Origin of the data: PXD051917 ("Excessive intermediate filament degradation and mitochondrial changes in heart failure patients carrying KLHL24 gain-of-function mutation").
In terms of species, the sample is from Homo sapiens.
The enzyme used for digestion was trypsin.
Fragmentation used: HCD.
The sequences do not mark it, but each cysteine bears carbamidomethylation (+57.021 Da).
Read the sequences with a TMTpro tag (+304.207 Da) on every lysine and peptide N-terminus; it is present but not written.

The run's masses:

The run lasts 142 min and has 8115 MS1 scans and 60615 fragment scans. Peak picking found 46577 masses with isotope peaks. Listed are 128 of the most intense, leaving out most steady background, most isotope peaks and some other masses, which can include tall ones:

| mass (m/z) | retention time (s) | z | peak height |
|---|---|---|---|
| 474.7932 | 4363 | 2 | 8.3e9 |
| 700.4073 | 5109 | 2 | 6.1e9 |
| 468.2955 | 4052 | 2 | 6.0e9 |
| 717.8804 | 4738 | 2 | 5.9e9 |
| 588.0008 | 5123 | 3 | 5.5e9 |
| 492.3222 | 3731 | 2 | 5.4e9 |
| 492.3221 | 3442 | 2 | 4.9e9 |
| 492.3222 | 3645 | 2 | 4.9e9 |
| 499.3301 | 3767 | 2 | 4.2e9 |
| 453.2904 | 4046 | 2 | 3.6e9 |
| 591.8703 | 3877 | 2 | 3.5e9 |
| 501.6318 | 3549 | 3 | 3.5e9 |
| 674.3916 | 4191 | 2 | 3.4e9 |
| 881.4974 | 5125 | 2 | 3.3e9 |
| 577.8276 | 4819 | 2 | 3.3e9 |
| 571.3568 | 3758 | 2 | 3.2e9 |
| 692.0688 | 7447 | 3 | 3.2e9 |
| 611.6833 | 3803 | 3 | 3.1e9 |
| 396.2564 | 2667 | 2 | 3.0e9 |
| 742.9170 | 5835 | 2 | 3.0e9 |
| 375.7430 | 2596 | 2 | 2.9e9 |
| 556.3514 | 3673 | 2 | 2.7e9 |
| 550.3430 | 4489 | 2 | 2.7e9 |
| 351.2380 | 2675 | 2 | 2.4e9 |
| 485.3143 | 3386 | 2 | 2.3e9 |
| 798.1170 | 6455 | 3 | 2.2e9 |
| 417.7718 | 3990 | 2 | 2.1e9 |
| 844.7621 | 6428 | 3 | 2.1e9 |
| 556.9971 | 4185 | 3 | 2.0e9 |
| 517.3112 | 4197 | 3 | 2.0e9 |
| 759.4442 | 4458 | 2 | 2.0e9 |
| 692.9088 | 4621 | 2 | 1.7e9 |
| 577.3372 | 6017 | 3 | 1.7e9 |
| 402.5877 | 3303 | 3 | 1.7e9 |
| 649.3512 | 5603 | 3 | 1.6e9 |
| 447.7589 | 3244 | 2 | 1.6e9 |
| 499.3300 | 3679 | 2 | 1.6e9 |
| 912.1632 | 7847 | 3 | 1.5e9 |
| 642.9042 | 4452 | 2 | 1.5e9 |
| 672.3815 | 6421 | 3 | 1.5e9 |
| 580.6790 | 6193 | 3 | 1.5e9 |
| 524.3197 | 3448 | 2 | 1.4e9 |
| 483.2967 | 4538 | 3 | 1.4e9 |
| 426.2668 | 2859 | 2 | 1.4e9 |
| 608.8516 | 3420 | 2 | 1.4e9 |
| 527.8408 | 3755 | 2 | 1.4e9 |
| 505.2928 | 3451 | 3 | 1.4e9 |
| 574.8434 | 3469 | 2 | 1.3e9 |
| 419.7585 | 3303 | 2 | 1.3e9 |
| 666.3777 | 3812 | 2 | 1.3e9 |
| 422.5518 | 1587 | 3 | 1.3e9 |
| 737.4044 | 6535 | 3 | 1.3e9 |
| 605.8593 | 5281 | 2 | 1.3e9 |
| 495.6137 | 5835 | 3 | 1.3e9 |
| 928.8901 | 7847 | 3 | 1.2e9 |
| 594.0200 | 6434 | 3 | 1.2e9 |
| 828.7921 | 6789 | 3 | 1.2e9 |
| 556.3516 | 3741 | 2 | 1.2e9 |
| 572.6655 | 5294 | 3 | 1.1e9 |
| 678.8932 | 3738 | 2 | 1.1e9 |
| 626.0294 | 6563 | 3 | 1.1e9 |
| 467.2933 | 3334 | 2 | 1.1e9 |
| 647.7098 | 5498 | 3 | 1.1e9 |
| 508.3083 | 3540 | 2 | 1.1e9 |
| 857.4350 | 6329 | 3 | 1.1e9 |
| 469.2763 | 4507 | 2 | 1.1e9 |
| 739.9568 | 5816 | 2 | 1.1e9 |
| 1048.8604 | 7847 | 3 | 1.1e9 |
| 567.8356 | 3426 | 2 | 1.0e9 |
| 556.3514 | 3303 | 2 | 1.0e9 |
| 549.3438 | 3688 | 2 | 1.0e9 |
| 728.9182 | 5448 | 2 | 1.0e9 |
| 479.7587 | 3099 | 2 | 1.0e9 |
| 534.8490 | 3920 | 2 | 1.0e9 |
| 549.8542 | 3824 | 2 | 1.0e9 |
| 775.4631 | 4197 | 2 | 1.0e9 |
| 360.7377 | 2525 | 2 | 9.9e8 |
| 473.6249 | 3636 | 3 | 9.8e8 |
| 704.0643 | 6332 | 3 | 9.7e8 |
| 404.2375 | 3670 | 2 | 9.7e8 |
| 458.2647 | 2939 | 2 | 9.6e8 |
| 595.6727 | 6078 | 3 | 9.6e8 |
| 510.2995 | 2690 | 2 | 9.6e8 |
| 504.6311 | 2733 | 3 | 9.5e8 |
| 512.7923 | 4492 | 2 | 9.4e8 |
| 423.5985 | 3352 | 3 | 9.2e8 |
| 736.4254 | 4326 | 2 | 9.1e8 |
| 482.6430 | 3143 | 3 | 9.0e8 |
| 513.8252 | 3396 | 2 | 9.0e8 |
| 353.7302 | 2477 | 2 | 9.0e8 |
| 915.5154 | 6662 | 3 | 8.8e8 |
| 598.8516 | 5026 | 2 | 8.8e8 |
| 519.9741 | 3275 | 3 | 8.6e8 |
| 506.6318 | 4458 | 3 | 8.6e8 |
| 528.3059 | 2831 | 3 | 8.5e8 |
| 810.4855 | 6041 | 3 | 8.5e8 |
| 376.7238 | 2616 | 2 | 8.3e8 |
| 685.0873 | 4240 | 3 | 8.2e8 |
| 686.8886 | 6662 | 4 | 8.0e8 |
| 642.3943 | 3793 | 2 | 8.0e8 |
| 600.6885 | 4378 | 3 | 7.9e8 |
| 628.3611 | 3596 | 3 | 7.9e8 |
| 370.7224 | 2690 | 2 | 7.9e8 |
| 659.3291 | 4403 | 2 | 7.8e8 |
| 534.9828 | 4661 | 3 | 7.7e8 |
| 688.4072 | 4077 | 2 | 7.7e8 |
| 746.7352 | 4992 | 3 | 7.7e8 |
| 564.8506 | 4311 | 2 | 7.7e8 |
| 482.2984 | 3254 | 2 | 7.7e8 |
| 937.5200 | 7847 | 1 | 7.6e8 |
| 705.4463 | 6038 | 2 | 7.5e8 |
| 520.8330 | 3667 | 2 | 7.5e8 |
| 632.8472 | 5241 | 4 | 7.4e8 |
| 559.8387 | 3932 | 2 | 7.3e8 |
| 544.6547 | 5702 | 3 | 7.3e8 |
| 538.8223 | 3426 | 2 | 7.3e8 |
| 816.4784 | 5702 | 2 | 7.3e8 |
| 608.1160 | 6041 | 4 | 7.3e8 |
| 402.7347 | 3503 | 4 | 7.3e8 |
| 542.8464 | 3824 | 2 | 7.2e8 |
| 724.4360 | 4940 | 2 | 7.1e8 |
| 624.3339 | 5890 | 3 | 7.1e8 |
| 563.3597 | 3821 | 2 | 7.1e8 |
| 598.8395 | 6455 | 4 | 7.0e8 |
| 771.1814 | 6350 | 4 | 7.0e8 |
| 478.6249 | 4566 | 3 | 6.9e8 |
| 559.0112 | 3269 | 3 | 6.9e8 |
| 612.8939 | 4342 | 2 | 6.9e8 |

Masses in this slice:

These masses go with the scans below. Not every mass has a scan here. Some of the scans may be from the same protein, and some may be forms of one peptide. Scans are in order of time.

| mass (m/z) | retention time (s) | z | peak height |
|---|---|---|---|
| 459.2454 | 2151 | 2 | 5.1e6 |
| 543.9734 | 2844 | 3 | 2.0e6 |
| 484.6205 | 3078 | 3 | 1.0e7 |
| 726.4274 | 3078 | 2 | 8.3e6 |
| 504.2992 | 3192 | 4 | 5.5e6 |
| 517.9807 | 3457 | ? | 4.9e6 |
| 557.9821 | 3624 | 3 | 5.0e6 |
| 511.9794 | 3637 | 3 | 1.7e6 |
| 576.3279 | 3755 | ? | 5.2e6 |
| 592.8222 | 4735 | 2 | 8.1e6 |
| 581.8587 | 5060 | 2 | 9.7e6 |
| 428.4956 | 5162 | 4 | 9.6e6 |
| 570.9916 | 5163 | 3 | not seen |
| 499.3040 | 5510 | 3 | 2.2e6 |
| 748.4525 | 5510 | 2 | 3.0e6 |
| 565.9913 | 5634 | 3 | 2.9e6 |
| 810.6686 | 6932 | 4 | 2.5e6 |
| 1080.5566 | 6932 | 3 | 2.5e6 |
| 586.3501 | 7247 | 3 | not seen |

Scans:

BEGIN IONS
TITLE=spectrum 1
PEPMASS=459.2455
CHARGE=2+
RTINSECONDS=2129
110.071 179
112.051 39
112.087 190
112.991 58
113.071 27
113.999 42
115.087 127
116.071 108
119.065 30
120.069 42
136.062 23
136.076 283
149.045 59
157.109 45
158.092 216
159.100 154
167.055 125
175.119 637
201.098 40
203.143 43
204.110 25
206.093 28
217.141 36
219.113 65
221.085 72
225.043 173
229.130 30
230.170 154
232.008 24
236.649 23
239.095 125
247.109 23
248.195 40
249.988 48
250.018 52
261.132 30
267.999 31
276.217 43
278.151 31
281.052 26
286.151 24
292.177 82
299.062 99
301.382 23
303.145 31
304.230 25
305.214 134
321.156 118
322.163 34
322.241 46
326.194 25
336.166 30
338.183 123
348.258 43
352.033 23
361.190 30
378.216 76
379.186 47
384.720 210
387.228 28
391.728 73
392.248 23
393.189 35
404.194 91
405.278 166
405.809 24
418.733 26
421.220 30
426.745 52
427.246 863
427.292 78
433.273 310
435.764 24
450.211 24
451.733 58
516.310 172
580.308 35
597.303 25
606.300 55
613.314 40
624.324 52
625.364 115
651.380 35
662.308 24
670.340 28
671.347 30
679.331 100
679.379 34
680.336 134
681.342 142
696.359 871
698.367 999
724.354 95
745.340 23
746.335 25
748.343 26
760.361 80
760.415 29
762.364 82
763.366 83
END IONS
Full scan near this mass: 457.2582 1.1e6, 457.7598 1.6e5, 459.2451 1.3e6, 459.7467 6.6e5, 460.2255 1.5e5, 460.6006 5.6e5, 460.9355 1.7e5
Match: unassigned

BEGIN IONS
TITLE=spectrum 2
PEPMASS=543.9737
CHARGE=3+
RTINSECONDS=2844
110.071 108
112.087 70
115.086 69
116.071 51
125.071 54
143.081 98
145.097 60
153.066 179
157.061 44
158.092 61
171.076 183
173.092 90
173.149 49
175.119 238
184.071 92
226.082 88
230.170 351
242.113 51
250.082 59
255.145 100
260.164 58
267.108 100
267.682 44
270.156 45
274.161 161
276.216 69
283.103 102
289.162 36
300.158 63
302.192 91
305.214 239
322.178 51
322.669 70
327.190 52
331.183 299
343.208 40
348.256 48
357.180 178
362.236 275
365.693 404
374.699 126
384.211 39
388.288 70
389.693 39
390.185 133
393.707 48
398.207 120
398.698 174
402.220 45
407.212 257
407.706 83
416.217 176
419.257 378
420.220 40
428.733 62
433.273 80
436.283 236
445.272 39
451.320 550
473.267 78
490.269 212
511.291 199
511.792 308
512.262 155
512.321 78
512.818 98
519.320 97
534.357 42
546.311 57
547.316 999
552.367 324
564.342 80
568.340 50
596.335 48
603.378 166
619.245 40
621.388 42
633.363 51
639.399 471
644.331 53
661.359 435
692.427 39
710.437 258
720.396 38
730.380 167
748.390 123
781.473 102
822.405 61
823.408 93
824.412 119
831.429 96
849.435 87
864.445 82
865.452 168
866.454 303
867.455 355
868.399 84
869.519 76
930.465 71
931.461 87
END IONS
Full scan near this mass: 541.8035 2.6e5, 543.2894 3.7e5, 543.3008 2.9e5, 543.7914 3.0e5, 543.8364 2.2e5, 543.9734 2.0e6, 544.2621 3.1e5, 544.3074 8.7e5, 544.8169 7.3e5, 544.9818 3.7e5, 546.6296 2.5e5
Match: GGQNSTAASTK
Estimated probability: 0.99
Source protein: Synergin gamma (SYNRG, Q9UMZ2)
Matched peaks: 451.320: y1 +K; 552.367: y2 +T; 639.399: y3 +S; 710.437: y4 +A; 781.473: y5 +A; 362.236: b1 +G; 419.257: b2 +G; 547.316: b3 +Q; 661.359: b4 +N; 748.390: b5 +S; 849.435: b6 +T; 534.357: y2-18; 267.682: y2-18^2; 621.388: y3-18; 692.427: y4-18; 644.331: b4-17; 730.380: b5-18; 831.429: b6-18; 519.320: a3; 633.363: a4; 720.396: a5; 305.214: whole tag

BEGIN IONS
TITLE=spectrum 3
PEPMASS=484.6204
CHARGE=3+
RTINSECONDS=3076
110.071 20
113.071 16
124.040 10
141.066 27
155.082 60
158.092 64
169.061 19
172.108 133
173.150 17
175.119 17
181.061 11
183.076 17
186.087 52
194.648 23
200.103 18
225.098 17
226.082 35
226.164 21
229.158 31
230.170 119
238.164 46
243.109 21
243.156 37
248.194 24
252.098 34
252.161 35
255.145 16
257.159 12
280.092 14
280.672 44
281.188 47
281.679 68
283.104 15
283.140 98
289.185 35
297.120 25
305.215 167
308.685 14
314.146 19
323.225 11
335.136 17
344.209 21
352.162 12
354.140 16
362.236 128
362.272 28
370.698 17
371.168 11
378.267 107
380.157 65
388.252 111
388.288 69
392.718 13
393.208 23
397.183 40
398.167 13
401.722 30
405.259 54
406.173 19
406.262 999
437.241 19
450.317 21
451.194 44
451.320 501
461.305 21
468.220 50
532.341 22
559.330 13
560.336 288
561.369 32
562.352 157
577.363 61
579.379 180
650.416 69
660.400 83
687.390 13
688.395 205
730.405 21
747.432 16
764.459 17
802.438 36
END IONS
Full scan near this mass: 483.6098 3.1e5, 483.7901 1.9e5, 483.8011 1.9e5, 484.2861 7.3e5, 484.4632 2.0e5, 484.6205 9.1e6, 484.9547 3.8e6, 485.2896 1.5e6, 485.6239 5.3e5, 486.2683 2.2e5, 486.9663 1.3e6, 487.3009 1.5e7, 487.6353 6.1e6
Match: TPGQNAQK
Estimated probability: 0.99
Source protein: Eukaryotic translation initiation factor 4 gamma 2 (EIF4G2, P78344)
Matched peaks: 451.320: y1 +K; 226.164: y1^2; 579.379: y2 +Q; 650.416: y3 +A; 764.459: y4 +N; 406.262: b1 +T; 560.336: b3 +PG; 688.395: b4 +Q; 802.438: b5 +N; 561.369: y2-18; 562.352: y2-17; 281.679: y2-17^2; 747.432: y4-17; 378.267: a1; 532.341: a3; 660.400: a4; 155.082: int. PG; 158.092: int. GQ-28; 172.108: int. AQ-28; 186.087: int. GQ; 200.103: int. AQ; 243.109: int. QN; 283.140: int. PGQ; 314.146: int. QNA; 371.168: int. GQNA; 397.183: int. PGQN; 468.220: int. PGQNA; 305.215: whole tag

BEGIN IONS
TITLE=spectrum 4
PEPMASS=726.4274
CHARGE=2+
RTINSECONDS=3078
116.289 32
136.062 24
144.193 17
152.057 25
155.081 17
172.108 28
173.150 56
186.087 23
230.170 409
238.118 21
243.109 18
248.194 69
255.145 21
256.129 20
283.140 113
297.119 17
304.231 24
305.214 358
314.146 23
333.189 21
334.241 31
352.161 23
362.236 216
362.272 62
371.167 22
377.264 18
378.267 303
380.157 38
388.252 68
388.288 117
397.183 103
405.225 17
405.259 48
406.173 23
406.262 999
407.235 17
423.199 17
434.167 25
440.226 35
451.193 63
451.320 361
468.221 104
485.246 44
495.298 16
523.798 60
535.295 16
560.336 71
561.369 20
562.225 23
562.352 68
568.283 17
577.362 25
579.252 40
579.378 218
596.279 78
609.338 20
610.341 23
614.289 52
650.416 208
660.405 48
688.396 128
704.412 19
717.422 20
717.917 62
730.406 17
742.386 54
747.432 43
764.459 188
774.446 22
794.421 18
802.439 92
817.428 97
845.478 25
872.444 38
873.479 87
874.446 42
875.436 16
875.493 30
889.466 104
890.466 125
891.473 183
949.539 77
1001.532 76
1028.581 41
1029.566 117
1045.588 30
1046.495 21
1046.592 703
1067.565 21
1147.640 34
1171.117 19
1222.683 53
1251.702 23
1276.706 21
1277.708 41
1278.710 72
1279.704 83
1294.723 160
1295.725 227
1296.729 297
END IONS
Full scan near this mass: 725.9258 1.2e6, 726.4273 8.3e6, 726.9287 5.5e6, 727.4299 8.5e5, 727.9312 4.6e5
Same neutral mass as scan 3, at another charge and at about the same time. Recurring here: that scan's b1, b3, b4, b5, y1, y2, y3 and y4.
Match: TPGQNAQK
Estimated probability: 0.99
Source protein: Eukaryotic translation initiation factor 4 gamma 2 (EIF4G2, P78344)
Matched peaks: 451.320: y1 +K; 579.378: y2 +Q; 650.416: y3 +A; 764.459: y4 +N; 949.539: y6 +GQ; 1046.592: y7 +P; 523.798: y7^2; 406.262: b1 +T; 560.336: b3 +PG; 688.396: b4 +Q; 802.439: b5 +N; 873.479: b6 +A; 1001.532: b7 +Q; 561.369: y2-18; 562.352: y2-17; 747.432: y4-17; 875.493: y5-17; 1029.566: y7-17; 378.267: a1; 660.405: a4; 774.446: a5; 845.478: a6; 717.422: precursor-18^2; 717.917: precursor-17^2; 155.081: int. PG; 186.087: int. GQ; 243.109: int. QN; 283.140: int. PGQ; 314.146: int. QNA; 371.167: int. GQNA; 397.183: int. PGQN; 468.221: int. PGQNA; 596.279: int. PGQNAQ; 305.214: whole tag

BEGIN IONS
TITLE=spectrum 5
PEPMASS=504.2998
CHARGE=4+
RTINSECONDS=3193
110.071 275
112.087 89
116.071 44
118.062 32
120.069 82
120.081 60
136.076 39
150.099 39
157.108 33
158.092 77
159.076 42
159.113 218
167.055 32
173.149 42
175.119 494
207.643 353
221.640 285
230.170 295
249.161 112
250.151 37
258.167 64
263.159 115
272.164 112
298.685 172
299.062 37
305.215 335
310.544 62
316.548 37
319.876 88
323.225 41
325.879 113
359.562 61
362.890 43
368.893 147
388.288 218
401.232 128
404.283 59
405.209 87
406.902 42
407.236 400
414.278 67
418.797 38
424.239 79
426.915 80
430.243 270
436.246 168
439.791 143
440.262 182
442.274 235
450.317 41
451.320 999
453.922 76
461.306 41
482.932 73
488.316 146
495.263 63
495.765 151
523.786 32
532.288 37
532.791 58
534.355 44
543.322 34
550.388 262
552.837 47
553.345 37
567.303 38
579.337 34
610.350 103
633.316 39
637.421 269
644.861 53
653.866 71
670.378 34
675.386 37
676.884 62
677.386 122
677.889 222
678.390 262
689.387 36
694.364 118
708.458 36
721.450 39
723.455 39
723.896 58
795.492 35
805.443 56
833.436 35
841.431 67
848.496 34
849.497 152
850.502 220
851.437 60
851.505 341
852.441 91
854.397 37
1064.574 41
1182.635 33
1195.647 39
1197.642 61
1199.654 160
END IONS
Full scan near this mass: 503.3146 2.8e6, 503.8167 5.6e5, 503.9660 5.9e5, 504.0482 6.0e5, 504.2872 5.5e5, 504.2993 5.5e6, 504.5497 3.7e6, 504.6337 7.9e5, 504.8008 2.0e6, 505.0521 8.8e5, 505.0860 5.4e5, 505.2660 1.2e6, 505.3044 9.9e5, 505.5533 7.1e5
Match: HTKEDSASVK
Estimated probability: 0.99
Source protein: Synergin gamma (SYNRG, Q9UMZ2)
Matched peaks: 451.320: y1 +K; 550.388: y2 +V; 637.421: y3 +S; 708.458: y4 +A; 795.492: y5 +S; 442.274: b1 +H; 221.640: b1^2; 543.322: b2 +T; 272.164: b2^2; 488.316: b3^2 +K; 325.879: b3^3; 552.837: b4^2 +E; 368.893: b4^3; 610.350: b5^2 +D; 407.236: b5^3; 653.866: b6^2 +S; 436.246: b6^3; 689.387: b7^2 +A; 263.159: b2-18^2; 644.861: b6-18^2; 723.896: b8-18^2; 414.278: a1; 110.071: H immonium; 305.215: whole tag

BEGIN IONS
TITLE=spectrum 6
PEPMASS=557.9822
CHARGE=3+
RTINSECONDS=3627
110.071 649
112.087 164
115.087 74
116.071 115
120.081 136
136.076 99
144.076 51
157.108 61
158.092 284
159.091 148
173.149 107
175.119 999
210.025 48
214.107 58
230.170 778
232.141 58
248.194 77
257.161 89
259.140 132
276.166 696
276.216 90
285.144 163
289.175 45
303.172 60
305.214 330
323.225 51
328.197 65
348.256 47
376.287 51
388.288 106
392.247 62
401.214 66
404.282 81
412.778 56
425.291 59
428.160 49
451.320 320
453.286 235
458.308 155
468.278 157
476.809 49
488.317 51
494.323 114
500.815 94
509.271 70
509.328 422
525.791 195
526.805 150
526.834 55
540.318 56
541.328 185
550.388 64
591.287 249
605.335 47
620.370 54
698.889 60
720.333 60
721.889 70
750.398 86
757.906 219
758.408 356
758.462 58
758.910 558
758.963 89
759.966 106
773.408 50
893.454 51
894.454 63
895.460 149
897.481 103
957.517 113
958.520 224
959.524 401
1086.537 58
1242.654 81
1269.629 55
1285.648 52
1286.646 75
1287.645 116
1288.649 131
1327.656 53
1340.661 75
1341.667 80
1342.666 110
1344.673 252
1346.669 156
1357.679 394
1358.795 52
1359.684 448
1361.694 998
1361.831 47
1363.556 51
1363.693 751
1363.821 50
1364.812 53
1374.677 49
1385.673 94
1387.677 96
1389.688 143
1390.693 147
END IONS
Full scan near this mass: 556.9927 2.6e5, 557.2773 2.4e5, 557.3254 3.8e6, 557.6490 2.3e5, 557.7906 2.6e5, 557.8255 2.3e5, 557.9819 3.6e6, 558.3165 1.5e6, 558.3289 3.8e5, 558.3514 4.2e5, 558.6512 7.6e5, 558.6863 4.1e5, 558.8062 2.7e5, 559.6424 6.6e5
Match: SKQEWETR
Estimated probability: 0.99
Source protein: RING finger protein 214 (RNF214, Q8ND24)
Matched peaks: 175.119: y1 +R; 276.166: y2 +T; 591.287: y4 +WE; 720.333: y5 +E; 392.247: b1 +S; 412.778: b2^2 +K; 476.809: b3^2 +Q; 541.328: b4^2 +E; 698.889: b6^2 +WE; 157.108: y1-18; 158.092: y1-17; 259.140: y2-17; 112.087: R-17 immonium; 159.091: W immonium; 305.214: whole tag

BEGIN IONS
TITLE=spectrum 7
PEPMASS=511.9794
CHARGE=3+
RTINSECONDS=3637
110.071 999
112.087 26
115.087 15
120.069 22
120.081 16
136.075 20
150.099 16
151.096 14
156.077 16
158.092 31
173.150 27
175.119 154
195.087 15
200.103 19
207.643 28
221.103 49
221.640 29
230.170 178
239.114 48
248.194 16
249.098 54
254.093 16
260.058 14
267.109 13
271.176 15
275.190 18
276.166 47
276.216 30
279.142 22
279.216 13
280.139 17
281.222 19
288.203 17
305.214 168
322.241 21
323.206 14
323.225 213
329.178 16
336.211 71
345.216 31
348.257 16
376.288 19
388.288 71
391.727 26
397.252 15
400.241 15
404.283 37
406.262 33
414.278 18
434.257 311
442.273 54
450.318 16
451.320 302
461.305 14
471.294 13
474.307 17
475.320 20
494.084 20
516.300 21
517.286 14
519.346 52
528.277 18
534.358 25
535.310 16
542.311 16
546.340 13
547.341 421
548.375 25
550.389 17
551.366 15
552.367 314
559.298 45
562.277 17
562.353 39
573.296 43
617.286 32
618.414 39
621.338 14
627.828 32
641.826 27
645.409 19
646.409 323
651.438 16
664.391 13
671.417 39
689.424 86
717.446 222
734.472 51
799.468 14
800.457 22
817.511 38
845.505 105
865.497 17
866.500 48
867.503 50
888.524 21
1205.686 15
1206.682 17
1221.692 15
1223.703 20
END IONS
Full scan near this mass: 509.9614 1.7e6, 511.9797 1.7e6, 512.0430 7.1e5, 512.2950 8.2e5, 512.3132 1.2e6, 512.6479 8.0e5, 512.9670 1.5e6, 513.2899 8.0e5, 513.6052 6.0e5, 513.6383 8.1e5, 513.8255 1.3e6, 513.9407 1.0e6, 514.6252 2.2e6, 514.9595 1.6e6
Match: EIVAQHTK
Estimated probability: 0.99
Source protein: 1-phosphatidylinositol 4,5-bisphosphate phosphodiesterase beta-4 (PLCB4, Q15147)
Matched peaks: 451.320: y1 +K; 552.367: y2 +T; 689.424: y3 +H; 345.216: y3^2; 888.524: y5 +AQ; 434.257: b1 +E; 547.341: b2 +I; 646.409: b3 +V; 717.446: b4 +A; 845.505: b5 +Q; 542.311: b7^2 +HT; 534.358: y2-18; 671.417: y3-18; 336.211: y3-18^2; 799.468: y4-18; 800.457: y4-17; 400.241: y4-18^2; 406.262: a1; 519.346: a2; 618.414: a3; 817.511: a5; 200.103: int. AQ; 221.103: int. HT-18; 239.114: int. HT; 110.071: H immonium; 305.214: whole tag

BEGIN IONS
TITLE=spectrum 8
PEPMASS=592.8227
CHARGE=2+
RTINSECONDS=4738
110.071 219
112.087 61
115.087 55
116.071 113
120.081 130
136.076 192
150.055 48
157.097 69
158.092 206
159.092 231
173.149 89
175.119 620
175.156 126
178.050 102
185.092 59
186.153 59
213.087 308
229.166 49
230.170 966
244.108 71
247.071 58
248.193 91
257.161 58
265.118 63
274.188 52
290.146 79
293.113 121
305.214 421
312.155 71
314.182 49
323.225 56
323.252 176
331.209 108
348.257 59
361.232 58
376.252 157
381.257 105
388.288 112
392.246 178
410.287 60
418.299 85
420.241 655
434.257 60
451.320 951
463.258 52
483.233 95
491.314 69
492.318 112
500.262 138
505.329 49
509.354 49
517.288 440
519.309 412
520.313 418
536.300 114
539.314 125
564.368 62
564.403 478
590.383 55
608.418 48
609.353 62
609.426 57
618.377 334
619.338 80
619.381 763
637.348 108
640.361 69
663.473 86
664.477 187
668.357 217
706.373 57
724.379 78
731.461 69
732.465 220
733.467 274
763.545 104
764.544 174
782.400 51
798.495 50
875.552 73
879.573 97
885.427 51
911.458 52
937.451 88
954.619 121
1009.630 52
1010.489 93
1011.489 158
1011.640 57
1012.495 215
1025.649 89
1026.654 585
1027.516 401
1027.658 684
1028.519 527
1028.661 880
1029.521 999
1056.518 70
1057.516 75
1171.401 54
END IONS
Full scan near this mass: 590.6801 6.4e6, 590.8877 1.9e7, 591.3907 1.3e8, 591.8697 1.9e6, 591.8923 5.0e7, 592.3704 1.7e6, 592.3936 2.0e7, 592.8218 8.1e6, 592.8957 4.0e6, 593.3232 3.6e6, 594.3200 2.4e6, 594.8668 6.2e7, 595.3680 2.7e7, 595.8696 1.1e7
Match: AYEWGVR
Estimated probability: 0.80
Competing matches: something unlisted (prob. 0.20)
Source protein: Large ribosomal subunit protein mL37 (MRPL37, Q9BZE1), if the peptide is right
Matched peaks: 175.119: y1 +R; 274.188: y2 +V; 331.209: y3 +G; 517.288: y4 +W; 376.252: b1 +A; 539.314: b2 +Y; 668.357: b3 +E; 911.458: b5 +WG; 158.092: y1-17; 257.161: y2-17; 314.182: y3-17; 500.262: y4-17; 348.257: a1; 640.361: a3; 112.087: R-17 immonium; 136.076: Y immonium; 159.092: W immonium; 305.214: whole tag

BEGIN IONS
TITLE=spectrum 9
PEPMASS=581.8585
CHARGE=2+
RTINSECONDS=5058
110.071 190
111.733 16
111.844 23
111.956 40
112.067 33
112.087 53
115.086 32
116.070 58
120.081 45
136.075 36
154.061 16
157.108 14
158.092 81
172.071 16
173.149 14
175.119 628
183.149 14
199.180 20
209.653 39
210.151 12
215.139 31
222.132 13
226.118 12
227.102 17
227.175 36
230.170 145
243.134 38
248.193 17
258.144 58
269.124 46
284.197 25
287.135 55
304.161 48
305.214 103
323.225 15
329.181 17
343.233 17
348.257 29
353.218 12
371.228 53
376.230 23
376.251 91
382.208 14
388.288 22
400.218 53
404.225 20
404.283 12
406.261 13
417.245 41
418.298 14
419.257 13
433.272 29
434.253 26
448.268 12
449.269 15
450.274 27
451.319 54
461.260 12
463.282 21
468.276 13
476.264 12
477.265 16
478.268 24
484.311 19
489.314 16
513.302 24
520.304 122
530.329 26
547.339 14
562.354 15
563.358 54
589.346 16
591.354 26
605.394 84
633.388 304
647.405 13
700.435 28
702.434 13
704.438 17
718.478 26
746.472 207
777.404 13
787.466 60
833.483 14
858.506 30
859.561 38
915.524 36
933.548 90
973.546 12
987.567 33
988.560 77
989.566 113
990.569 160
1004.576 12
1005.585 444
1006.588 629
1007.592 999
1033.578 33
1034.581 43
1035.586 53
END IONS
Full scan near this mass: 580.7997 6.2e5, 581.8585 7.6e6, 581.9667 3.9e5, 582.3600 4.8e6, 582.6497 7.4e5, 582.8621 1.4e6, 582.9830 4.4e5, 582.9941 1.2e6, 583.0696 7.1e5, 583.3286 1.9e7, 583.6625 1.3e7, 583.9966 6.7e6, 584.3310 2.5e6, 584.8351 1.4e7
Match: ASGLLLER
Estimated probability: 0.99
Source protein: Methyltransferase-like 26 (METTL26, Q96S19)
Matched peaks: 175.119: y1 +R; 304.161: y2 +E; 417.245: y3 +L; 530.329: y4 +L; 700.435: y6 +GL; 787.466: y7 +S; 376.251: b1 +A; 463.282: b2 +S; 520.304: b3 +G; 633.388: b4 +L; 746.472: b5 +L; 859.561: b6 +L; 157.108: y1-18; 158.092: y1-17; 287.135: y2-17; 400.218: y3-17; 513.302: y4-17; 348.257: a1; 605.394: a4; 718.478: a5; 258.144: int. SGL; 284.197: int. GLL; 371.228: int. SGLL; 112.087: R-17 immonium; 305.214: whole tag

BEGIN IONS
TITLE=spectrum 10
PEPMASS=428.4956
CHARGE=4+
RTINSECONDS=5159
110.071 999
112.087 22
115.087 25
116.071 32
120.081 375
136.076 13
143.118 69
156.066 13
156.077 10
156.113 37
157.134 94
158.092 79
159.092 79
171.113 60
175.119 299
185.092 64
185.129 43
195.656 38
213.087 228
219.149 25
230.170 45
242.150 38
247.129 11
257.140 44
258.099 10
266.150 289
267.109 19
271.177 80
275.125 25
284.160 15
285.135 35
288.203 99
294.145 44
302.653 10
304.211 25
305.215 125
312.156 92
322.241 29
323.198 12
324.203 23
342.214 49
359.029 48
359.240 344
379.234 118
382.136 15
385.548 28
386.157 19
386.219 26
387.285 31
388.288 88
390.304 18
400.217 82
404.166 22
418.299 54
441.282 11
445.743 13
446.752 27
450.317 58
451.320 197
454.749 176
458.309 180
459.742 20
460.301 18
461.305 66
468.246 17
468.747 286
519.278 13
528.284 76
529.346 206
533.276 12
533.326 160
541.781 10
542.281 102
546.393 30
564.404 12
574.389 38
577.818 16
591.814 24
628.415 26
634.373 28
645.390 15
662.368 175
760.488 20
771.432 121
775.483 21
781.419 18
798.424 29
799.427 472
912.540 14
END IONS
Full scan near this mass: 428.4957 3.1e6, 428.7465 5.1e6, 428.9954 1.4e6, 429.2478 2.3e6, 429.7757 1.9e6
Match: IDEHHFVAVALR
Estimated probability: 0.99
Source protein: L-aminoadipate-semialdehyde dehydrogenase-phosphopantetheinyl transferase (AASDHPPT, Q9NRN7)
Matched peaks: 175.119: y1 +R; 288.203: y2 +L; 359.240: y3 +A; 458.309: y4 +V; 529.346: y5 +A; 628.415: y6 +V; 775.483: y7 +F; 912.540: y8 +H; 418.299: b1 +I; 533.326: b2 +D; 662.368: b3 +E; 799.427: b4 +H; 400.217: b4^2; 468.747: b5^2 +H; 542.281: b6^2 +F; 591.814: b7^2 +V; 158.092: y1-17; 271.177: y2-17; 342.214: y3-17; 441.282: y4-17; 781.419: b4-18; 459.742: b5-18^2; 533.276: b6-18^2; 390.304: a1; 634.373: a3; 771.432: a4; 143.118: int. VA-28; 157.134: int. AL-28; 171.113: int. VA; 185.129: int. AL; 242.150: int. AVA; 247.129: int. HH-28; 257.140: int. HF-28; 267.109: int. EH; 275.125: int. HH; 285.135: int. HF; 382.136: int. DEH; 386.157: int. EHH-18; 404.166: int. EHH; 110.071: H immonium; 112.087: R-17 immonium; 120.081: F immonium; 305.215: whole tag

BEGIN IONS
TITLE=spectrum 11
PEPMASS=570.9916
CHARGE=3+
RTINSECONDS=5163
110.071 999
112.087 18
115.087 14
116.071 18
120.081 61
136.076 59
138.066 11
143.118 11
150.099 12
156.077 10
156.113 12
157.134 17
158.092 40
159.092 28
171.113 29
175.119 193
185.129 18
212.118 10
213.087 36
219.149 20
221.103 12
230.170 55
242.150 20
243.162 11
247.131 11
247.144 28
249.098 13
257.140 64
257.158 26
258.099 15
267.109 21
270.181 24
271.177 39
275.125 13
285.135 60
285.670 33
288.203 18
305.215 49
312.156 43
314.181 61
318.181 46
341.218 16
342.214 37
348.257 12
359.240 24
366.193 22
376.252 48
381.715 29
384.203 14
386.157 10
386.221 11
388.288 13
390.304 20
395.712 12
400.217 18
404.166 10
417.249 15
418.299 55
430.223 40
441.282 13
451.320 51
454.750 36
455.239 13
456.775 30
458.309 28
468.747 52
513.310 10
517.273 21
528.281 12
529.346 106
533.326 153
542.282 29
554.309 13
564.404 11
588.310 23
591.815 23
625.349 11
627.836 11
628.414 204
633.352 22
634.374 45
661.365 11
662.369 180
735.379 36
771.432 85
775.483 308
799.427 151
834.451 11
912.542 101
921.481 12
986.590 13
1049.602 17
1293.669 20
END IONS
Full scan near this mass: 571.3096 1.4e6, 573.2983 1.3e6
The same neutral mass as scan 10, at another charge and at about the same time. Recurring here: scan 10's y1, y2, y3, y4, y5, y6, y7 and y8.
Match: IDEHHFVAVALR
Estimated probability: 0.99
Source protein: L-aminoadipate-semialdehyde dehydrogenase-phosphopantetheinyl transferase (AASDHPPT, Q9NRN7)
Matched peaks: 175.119: y1 +R; 288.203: y2 +L; 359.240: y3 +A; 458.309: y4 +V; 529.346: y5 +A; 628.414: y6 +V; 775.483: y7 +F; 912.542: y8 +H; 456.775: y8^2; 1049.602: y9 +H; 1293.669: y11 +DE; 418.299: b1 +I; 533.326: b2 +D; 662.369: b3 +E; 799.427: b4 +H; 400.217: b4^2; 468.747: b5^2 +H; 542.282: b6^2 +F; 591.815: b7^2 +V; 158.092: y1-17; 271.177: y2-17; 342.214: y3-17; 441.282: y4-17; 390.304: a1; 634.374: a3; 771.432: a4; 143.118: int. VA-28; 157.134: int. AL-28; 171.113: int. VA; 185.129: int. AL; 219.149: int. FV-28; 242.150: int. AVA; 247.131: int. HH-28; 247.144: int. FV; 249.098: int. EH-18; 257.140: int. HF-28; 267.109: int. EH; 270.181: int. VAV; 275.125: int. HH; 285.135: int. HF; 318.181: int. FVA; 341.218: int. VAVA; 384.203: int. HFV; 386.157: int. EHH-18; 404.166: int. EHH; 417.249: int. FVAV; 455.239: int. HFVA; 110.071: H immonium; 112.087: R-17 immonium; 120.081: F immonium; 305.215: whole tag

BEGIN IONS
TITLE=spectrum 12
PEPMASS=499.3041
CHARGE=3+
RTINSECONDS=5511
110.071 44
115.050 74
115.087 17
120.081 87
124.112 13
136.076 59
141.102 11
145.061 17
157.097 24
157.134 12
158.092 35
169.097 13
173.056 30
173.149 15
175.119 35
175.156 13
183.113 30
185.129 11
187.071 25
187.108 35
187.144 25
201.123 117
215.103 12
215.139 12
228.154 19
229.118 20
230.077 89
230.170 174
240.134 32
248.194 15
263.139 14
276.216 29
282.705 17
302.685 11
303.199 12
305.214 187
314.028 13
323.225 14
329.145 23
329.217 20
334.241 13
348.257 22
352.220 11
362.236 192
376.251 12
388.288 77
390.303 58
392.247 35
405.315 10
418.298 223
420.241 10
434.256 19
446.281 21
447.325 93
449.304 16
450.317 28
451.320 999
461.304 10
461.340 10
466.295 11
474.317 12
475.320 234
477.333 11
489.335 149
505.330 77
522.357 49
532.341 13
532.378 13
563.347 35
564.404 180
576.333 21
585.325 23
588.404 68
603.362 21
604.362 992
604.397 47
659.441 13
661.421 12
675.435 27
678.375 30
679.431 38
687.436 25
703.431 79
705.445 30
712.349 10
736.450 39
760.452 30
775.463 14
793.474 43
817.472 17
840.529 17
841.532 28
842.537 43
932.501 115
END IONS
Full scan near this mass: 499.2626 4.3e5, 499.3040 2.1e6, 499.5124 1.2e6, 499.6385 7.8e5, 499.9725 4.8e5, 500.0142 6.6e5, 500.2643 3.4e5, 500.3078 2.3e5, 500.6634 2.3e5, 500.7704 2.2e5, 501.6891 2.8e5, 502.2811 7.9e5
Match: LADVGGDLK
Estimated probability: 0.99
Source protein: Synergin gamma (SYNRG, Q9UMZ2)
Matched peaks: 451.320: y1 +K; 564.404: y2 +L; 282.705: y2^2; 679.431: y3 +D; 736.450: y4 +G; 793.474: y5 +G; 418.298: b1 +L; 489.335: b2 +A; 604.362: b3 +D; 703.431: b4 +V; 760.452: b5 +G; 817.472: b6 +G; 932.501: b7 +D; 661.421: y3-18; 775.463: y5-18; 390.303: a1; 461.340: a2; 675.435: a4; 115.050: int. GG; 145.061: int. GD-28; 157.097: int. VG; 173.056: int. GD; 187.071: int. AD; 187.108: int. DV-28; 201.123: int. DL-28; 215.103: int. DV; 229.118: int. DL; 230.077: int. GGD; 329.145: int. DVGG; 305.214: whole tag

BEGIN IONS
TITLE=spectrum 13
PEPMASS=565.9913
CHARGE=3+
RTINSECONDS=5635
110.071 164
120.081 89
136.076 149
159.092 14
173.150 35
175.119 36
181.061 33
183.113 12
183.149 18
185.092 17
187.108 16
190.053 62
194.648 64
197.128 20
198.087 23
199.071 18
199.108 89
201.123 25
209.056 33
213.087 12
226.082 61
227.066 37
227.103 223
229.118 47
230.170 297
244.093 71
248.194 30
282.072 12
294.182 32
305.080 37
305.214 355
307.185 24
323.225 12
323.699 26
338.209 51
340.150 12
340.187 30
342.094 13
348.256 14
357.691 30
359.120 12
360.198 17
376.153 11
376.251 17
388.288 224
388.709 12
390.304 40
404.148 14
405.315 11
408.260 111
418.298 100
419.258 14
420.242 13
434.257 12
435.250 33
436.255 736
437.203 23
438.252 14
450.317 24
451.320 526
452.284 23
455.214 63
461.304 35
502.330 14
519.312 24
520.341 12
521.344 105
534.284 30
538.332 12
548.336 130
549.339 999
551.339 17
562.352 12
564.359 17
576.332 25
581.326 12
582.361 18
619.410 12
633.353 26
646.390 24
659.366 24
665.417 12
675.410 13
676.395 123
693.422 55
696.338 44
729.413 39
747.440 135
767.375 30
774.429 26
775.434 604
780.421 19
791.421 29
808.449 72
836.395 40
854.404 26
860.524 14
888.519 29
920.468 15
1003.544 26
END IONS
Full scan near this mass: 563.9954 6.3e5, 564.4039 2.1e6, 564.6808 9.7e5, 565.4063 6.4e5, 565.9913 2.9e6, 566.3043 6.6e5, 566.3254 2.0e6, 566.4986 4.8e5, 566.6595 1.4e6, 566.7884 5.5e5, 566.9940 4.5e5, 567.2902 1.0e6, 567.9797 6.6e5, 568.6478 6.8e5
Match: MLPEIDQNK
Estimated probability: 0.99
Source protein: Eukaryotic translation initiation factor 4 gamma 2 (EIF4G2, P78344)
Matched peaks: 451.320: y1 +K; 693.422: y3 +QN; 808.449: y4 +D; 436.255: b1 +M; 549.339: b2 +L; 646.390: b3 +P; 775.434: b4 +E; 888.519: b5 +I; 1003.544: b6 +D; 548.336: y2-17; 675.410: y3-18; 676.395: y3-17; 791.421: y4-17; 408.260: a1; 521.344: a2; 747.440: a4; 860.524: a5; 199.108: int. PE-28; 201.123: int. ID-28; 227.103: int. PE; 229.118: int. ID; 244.093: int. DQ; 340.187: int. LPE; 455.214: int. PEID; 305.214: whole tag

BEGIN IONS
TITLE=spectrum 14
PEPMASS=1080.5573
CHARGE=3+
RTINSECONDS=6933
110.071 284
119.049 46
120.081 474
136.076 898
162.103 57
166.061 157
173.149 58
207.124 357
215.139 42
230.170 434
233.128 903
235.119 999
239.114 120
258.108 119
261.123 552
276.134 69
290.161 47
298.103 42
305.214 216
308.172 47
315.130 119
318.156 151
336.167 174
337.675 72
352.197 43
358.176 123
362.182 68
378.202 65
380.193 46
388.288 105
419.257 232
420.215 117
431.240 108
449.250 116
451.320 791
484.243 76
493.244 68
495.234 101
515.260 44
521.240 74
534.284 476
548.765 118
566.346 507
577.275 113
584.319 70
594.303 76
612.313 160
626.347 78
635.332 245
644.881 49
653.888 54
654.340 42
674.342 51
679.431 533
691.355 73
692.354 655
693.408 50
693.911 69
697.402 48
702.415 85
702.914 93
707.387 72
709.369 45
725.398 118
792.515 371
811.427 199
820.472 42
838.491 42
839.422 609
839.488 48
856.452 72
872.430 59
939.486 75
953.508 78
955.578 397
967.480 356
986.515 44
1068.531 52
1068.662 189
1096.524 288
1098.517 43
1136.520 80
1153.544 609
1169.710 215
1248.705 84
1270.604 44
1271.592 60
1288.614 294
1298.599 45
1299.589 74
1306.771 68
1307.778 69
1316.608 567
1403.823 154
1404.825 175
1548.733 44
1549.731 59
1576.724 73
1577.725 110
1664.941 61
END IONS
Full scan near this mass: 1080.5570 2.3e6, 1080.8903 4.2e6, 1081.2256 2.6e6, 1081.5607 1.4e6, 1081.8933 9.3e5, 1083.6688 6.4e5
Match: NDTGFQEGYPYPYPHTLYLLDK
Estimated probability: 0.99
Source protein: Large ribosomal subunit protein mL37 (MRPL37, Q9BZE1)
Matched peaks: 451.320: y1 +K; 566.346: y2 +D; 679.431: y3 +L; 792.515: y4 +L; 955.578: y5 +Y; 1068.662: y6 +L; 1169.710: y7 +T; 1306.771: y8 +H; 653.888: y8^2; 1403.823: y9 +P; 702.415: y9^2; 419.257: b1 +N; 534.284: b2 +D; 635.332: b3 +T; 692.354: b4 +G; 839.422: b5 +F; 967.480: b6 +Q; 1096.524: b7 +E; 1153.544: b8 +G; 1316.608: b9 +Y; 1576.724: b11 +PY; 644.881: y8-18^2; 693.408: y9-18^2; 674.342: b4-18; 1136.520: b8-17; 1298.599: b9-18; 1299.589: b9-17; 811.427: a5; 939.486: a6; 1068.531: a7; 1288.614: a9; 1548.733: a11; 207.124: int. PH-28; 215.139: int. TL; 233.128: int. YP-28; 235.119: int. PH; 239.114: int. HT; 258.108: int. QE; 261.123: int. YP; 276.134: int. FQ; 315.130: int. QEG; 318.156: int. PHT-18; 336.167: int. PHT; 352.197: int. HTL; 358.176: int. PYP; 378.202: int. TLY; 449.250: int. PHTL; 495.234: int. PYPH; 515.260: int. HTLY; 521.240: int. YPYP; 612.313: int. PHTLY; 709.369: int. PYPHTL; 725.398: int. PHTLYL; 110.071: H immonium; 120.081: F immonium; 136.076: Y immonium; 305.214: whole tag; 693.911: y9-18^2+i; 702.914: y9^2+i; 1307.778: y8+i; 1404.825: y9+i; 1549.731: a11+i; 1577.725: b11+i

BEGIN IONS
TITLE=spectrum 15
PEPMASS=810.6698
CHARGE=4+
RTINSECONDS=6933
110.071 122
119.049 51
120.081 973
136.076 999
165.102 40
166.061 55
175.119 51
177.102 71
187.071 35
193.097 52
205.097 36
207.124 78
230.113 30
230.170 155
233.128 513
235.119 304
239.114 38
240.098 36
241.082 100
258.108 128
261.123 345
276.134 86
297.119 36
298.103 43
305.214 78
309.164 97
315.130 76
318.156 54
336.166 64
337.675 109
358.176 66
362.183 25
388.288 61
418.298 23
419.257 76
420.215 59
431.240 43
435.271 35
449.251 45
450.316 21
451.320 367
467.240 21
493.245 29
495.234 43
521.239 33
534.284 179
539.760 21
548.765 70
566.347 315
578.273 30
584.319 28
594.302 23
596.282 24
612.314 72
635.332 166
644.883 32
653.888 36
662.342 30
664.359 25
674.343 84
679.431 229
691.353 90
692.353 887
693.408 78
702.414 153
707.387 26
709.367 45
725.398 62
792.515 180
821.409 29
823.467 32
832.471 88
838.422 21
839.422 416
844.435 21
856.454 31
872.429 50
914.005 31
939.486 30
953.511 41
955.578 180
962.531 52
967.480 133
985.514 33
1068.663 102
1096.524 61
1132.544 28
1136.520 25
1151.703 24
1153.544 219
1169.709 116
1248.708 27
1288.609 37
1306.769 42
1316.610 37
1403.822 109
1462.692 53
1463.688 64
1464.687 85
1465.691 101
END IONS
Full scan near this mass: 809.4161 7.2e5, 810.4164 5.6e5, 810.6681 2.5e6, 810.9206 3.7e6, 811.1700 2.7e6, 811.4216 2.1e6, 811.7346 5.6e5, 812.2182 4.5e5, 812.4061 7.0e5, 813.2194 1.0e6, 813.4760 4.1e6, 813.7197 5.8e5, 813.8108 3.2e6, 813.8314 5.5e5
The same neutral mass as scan 14, at another charge and at about the same time. Shared peaks include that scan's y4, y5, y6, y7, y8, y8^2, y9 and y9^2.
Match: NDTGFQEGYPYPYPHTLYLLDK
Estimated probability: 0.99
Source protein: Large ribosomal subunit protein mL37 (MRPL37, Q9BZE1)
Matched peaks: 451.320: y1 +K; 566.347: y2 +D; 679.431: y3 +L; 792.515: y4 +L; 955.578: y5 +Y; 1068.663: y6 +L; 1169.709: y7 +T; 1306.769: y8 +H; 653.888: y8^2; 1403.822: y9 +P; 702.414: y9^2; 832.471: y11^2 +PY; 914.005: y12^2 +Y; 962.531: y13^2 +P; 419.257: b1 +N; 534.284: b2 +D; 635.332: b3 +T; 692.353: b4 +G; 839.422: b5 +F; 967.480: b6 +Q; 1096.524: b7 +E; 1153.544: b8 +G; 1316.610: b9 +Y; 1151.703: y7-18; 644.883: y8-18^2; 693.408: y9-18^2; 823.467: y11-18^2; 674.343: b4-18; 821.409: b5-18; 1136.520: b8-17; 664.359: a4; 939.486: a6; 1288.609: a9; 177.102: int. GF-28; 187.071: int. EG; 205.097: int. GF; 207.124: int. PH-28; 230.113: int. QE-28; 233.128: int. YP-28; 235.119: int. PH; 239.114: int. HT; 240.098: int. QE-18; 258.108: int. QE; 261.123: int. YP; 276.134: int. FQ; 297.119: int. QEG-18; 315.130: int. QEG; 318.156: int. PHT-18; 336.166: int. PHT; 358.176: int. PYP; 449.251: int. PHTL; 495.234: int. PYPH; 521.239: int. YPYP; 596.282: int. PYPHT; 612.314: int. PHTLY; 709.367: int. PYPHTL; 725.398: int. PHTLYL; 110.071: H immonium; 120.081: F immonium; 136.076: Y immonium; 305.214: whole tag

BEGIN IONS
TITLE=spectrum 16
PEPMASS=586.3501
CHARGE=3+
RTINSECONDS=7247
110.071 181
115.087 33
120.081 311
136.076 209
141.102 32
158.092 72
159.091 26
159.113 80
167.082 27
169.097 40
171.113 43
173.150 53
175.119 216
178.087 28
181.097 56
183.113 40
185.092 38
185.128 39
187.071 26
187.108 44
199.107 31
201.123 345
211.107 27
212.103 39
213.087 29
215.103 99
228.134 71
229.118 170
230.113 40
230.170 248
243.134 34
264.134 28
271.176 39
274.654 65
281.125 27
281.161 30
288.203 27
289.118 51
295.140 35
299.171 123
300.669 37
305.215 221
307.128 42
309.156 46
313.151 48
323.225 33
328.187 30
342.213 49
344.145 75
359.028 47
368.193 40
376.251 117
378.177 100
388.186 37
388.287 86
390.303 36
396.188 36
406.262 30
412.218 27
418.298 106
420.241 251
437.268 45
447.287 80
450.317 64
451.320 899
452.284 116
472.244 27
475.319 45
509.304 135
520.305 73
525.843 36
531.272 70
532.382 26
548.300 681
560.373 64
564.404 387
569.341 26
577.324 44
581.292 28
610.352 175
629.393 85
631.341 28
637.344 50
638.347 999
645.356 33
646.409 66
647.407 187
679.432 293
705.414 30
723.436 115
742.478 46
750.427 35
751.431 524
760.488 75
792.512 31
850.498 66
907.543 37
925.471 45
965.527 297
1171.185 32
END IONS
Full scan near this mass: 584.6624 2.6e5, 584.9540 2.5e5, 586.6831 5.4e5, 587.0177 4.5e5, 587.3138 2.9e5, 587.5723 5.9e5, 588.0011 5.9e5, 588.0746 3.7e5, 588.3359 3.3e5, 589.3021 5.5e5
Match: FGEIVDIDIK
Estimated probability: 0.99
Source protein: Msx2-interacting protein (SPEN, Q96T58)
Matched peaks: 451.320: y1 +K; 564.404: y2 +I; 679.432: y3 +D; 792.512: y4 +I; 907.543: y5 +D; 452.284: b1 +F; 509.304: b2 +G; 638.347: b3 +E; 751.431: b4 +I; 850.498: b5 +V; 965.527: b6 +D; 610.352: a3; 723.436: a4; 328.187: int. IVD; 344.145: int. DID; 120.081: F immonium; 305.215: whole tag

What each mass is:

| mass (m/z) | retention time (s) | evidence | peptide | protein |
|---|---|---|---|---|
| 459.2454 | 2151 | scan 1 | unknown | - |
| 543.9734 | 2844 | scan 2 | GGQNSTAASTK | SYNRG |
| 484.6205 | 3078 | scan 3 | TPGQNAQK | EIF4G2 |
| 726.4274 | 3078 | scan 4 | TPGQNAQK | EIF4G2 |
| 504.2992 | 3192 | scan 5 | HTKEDSASVK | SYNRG |
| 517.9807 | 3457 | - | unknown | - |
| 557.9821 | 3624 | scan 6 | SKQEWETR | RNF214 |
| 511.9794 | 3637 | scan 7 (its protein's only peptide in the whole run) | EIVAQHTK | PLCB4 (rests on one peptide) |
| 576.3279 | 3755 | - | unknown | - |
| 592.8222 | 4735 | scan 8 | AYEWGVR (uncertain) | MRPL37, if the peptide is right |
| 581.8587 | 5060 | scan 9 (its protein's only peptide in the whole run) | ASGLLLER | METTL26 (rests on one peptide) |
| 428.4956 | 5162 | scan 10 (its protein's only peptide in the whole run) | IDEHHFVAVALR | AASDHPPT (rests on one peptide) |
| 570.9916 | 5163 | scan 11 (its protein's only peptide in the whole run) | IDEHHFVAVALR | AASDHPPT (rests on one peptide) |
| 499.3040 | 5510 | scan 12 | LADVGGDLK | SYNRG |
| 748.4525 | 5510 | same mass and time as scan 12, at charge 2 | LADVGGDLK | SYNRG |
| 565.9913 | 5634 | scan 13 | MLPEIDQNK | EIF4G2 |
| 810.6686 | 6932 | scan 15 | NDTGFQEGYPYPYPHTLYLLDK | MRPL37 |
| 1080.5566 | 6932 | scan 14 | NDTGFQEGYPYPYPHTLYLLDK | MRPL37 |
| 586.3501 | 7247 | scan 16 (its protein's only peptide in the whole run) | FGEIVDIDIK | SPEN (rests on one peptide) |

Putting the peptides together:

- Scans 2, 5 and 12: 3 peptides of Synergin gamma (SYNRG, Q9UMZ2). These scans cover residues 734-744, 802-811 and 840-848 of its 1314 residues.
- Scans 3, 4 and 13: 2 peptides of Eukaryotic translation initiation factor 4 gamma 2 (EIF4G2, P78344). These scans cover residues 42-49 and 704-712 of its 907 residues.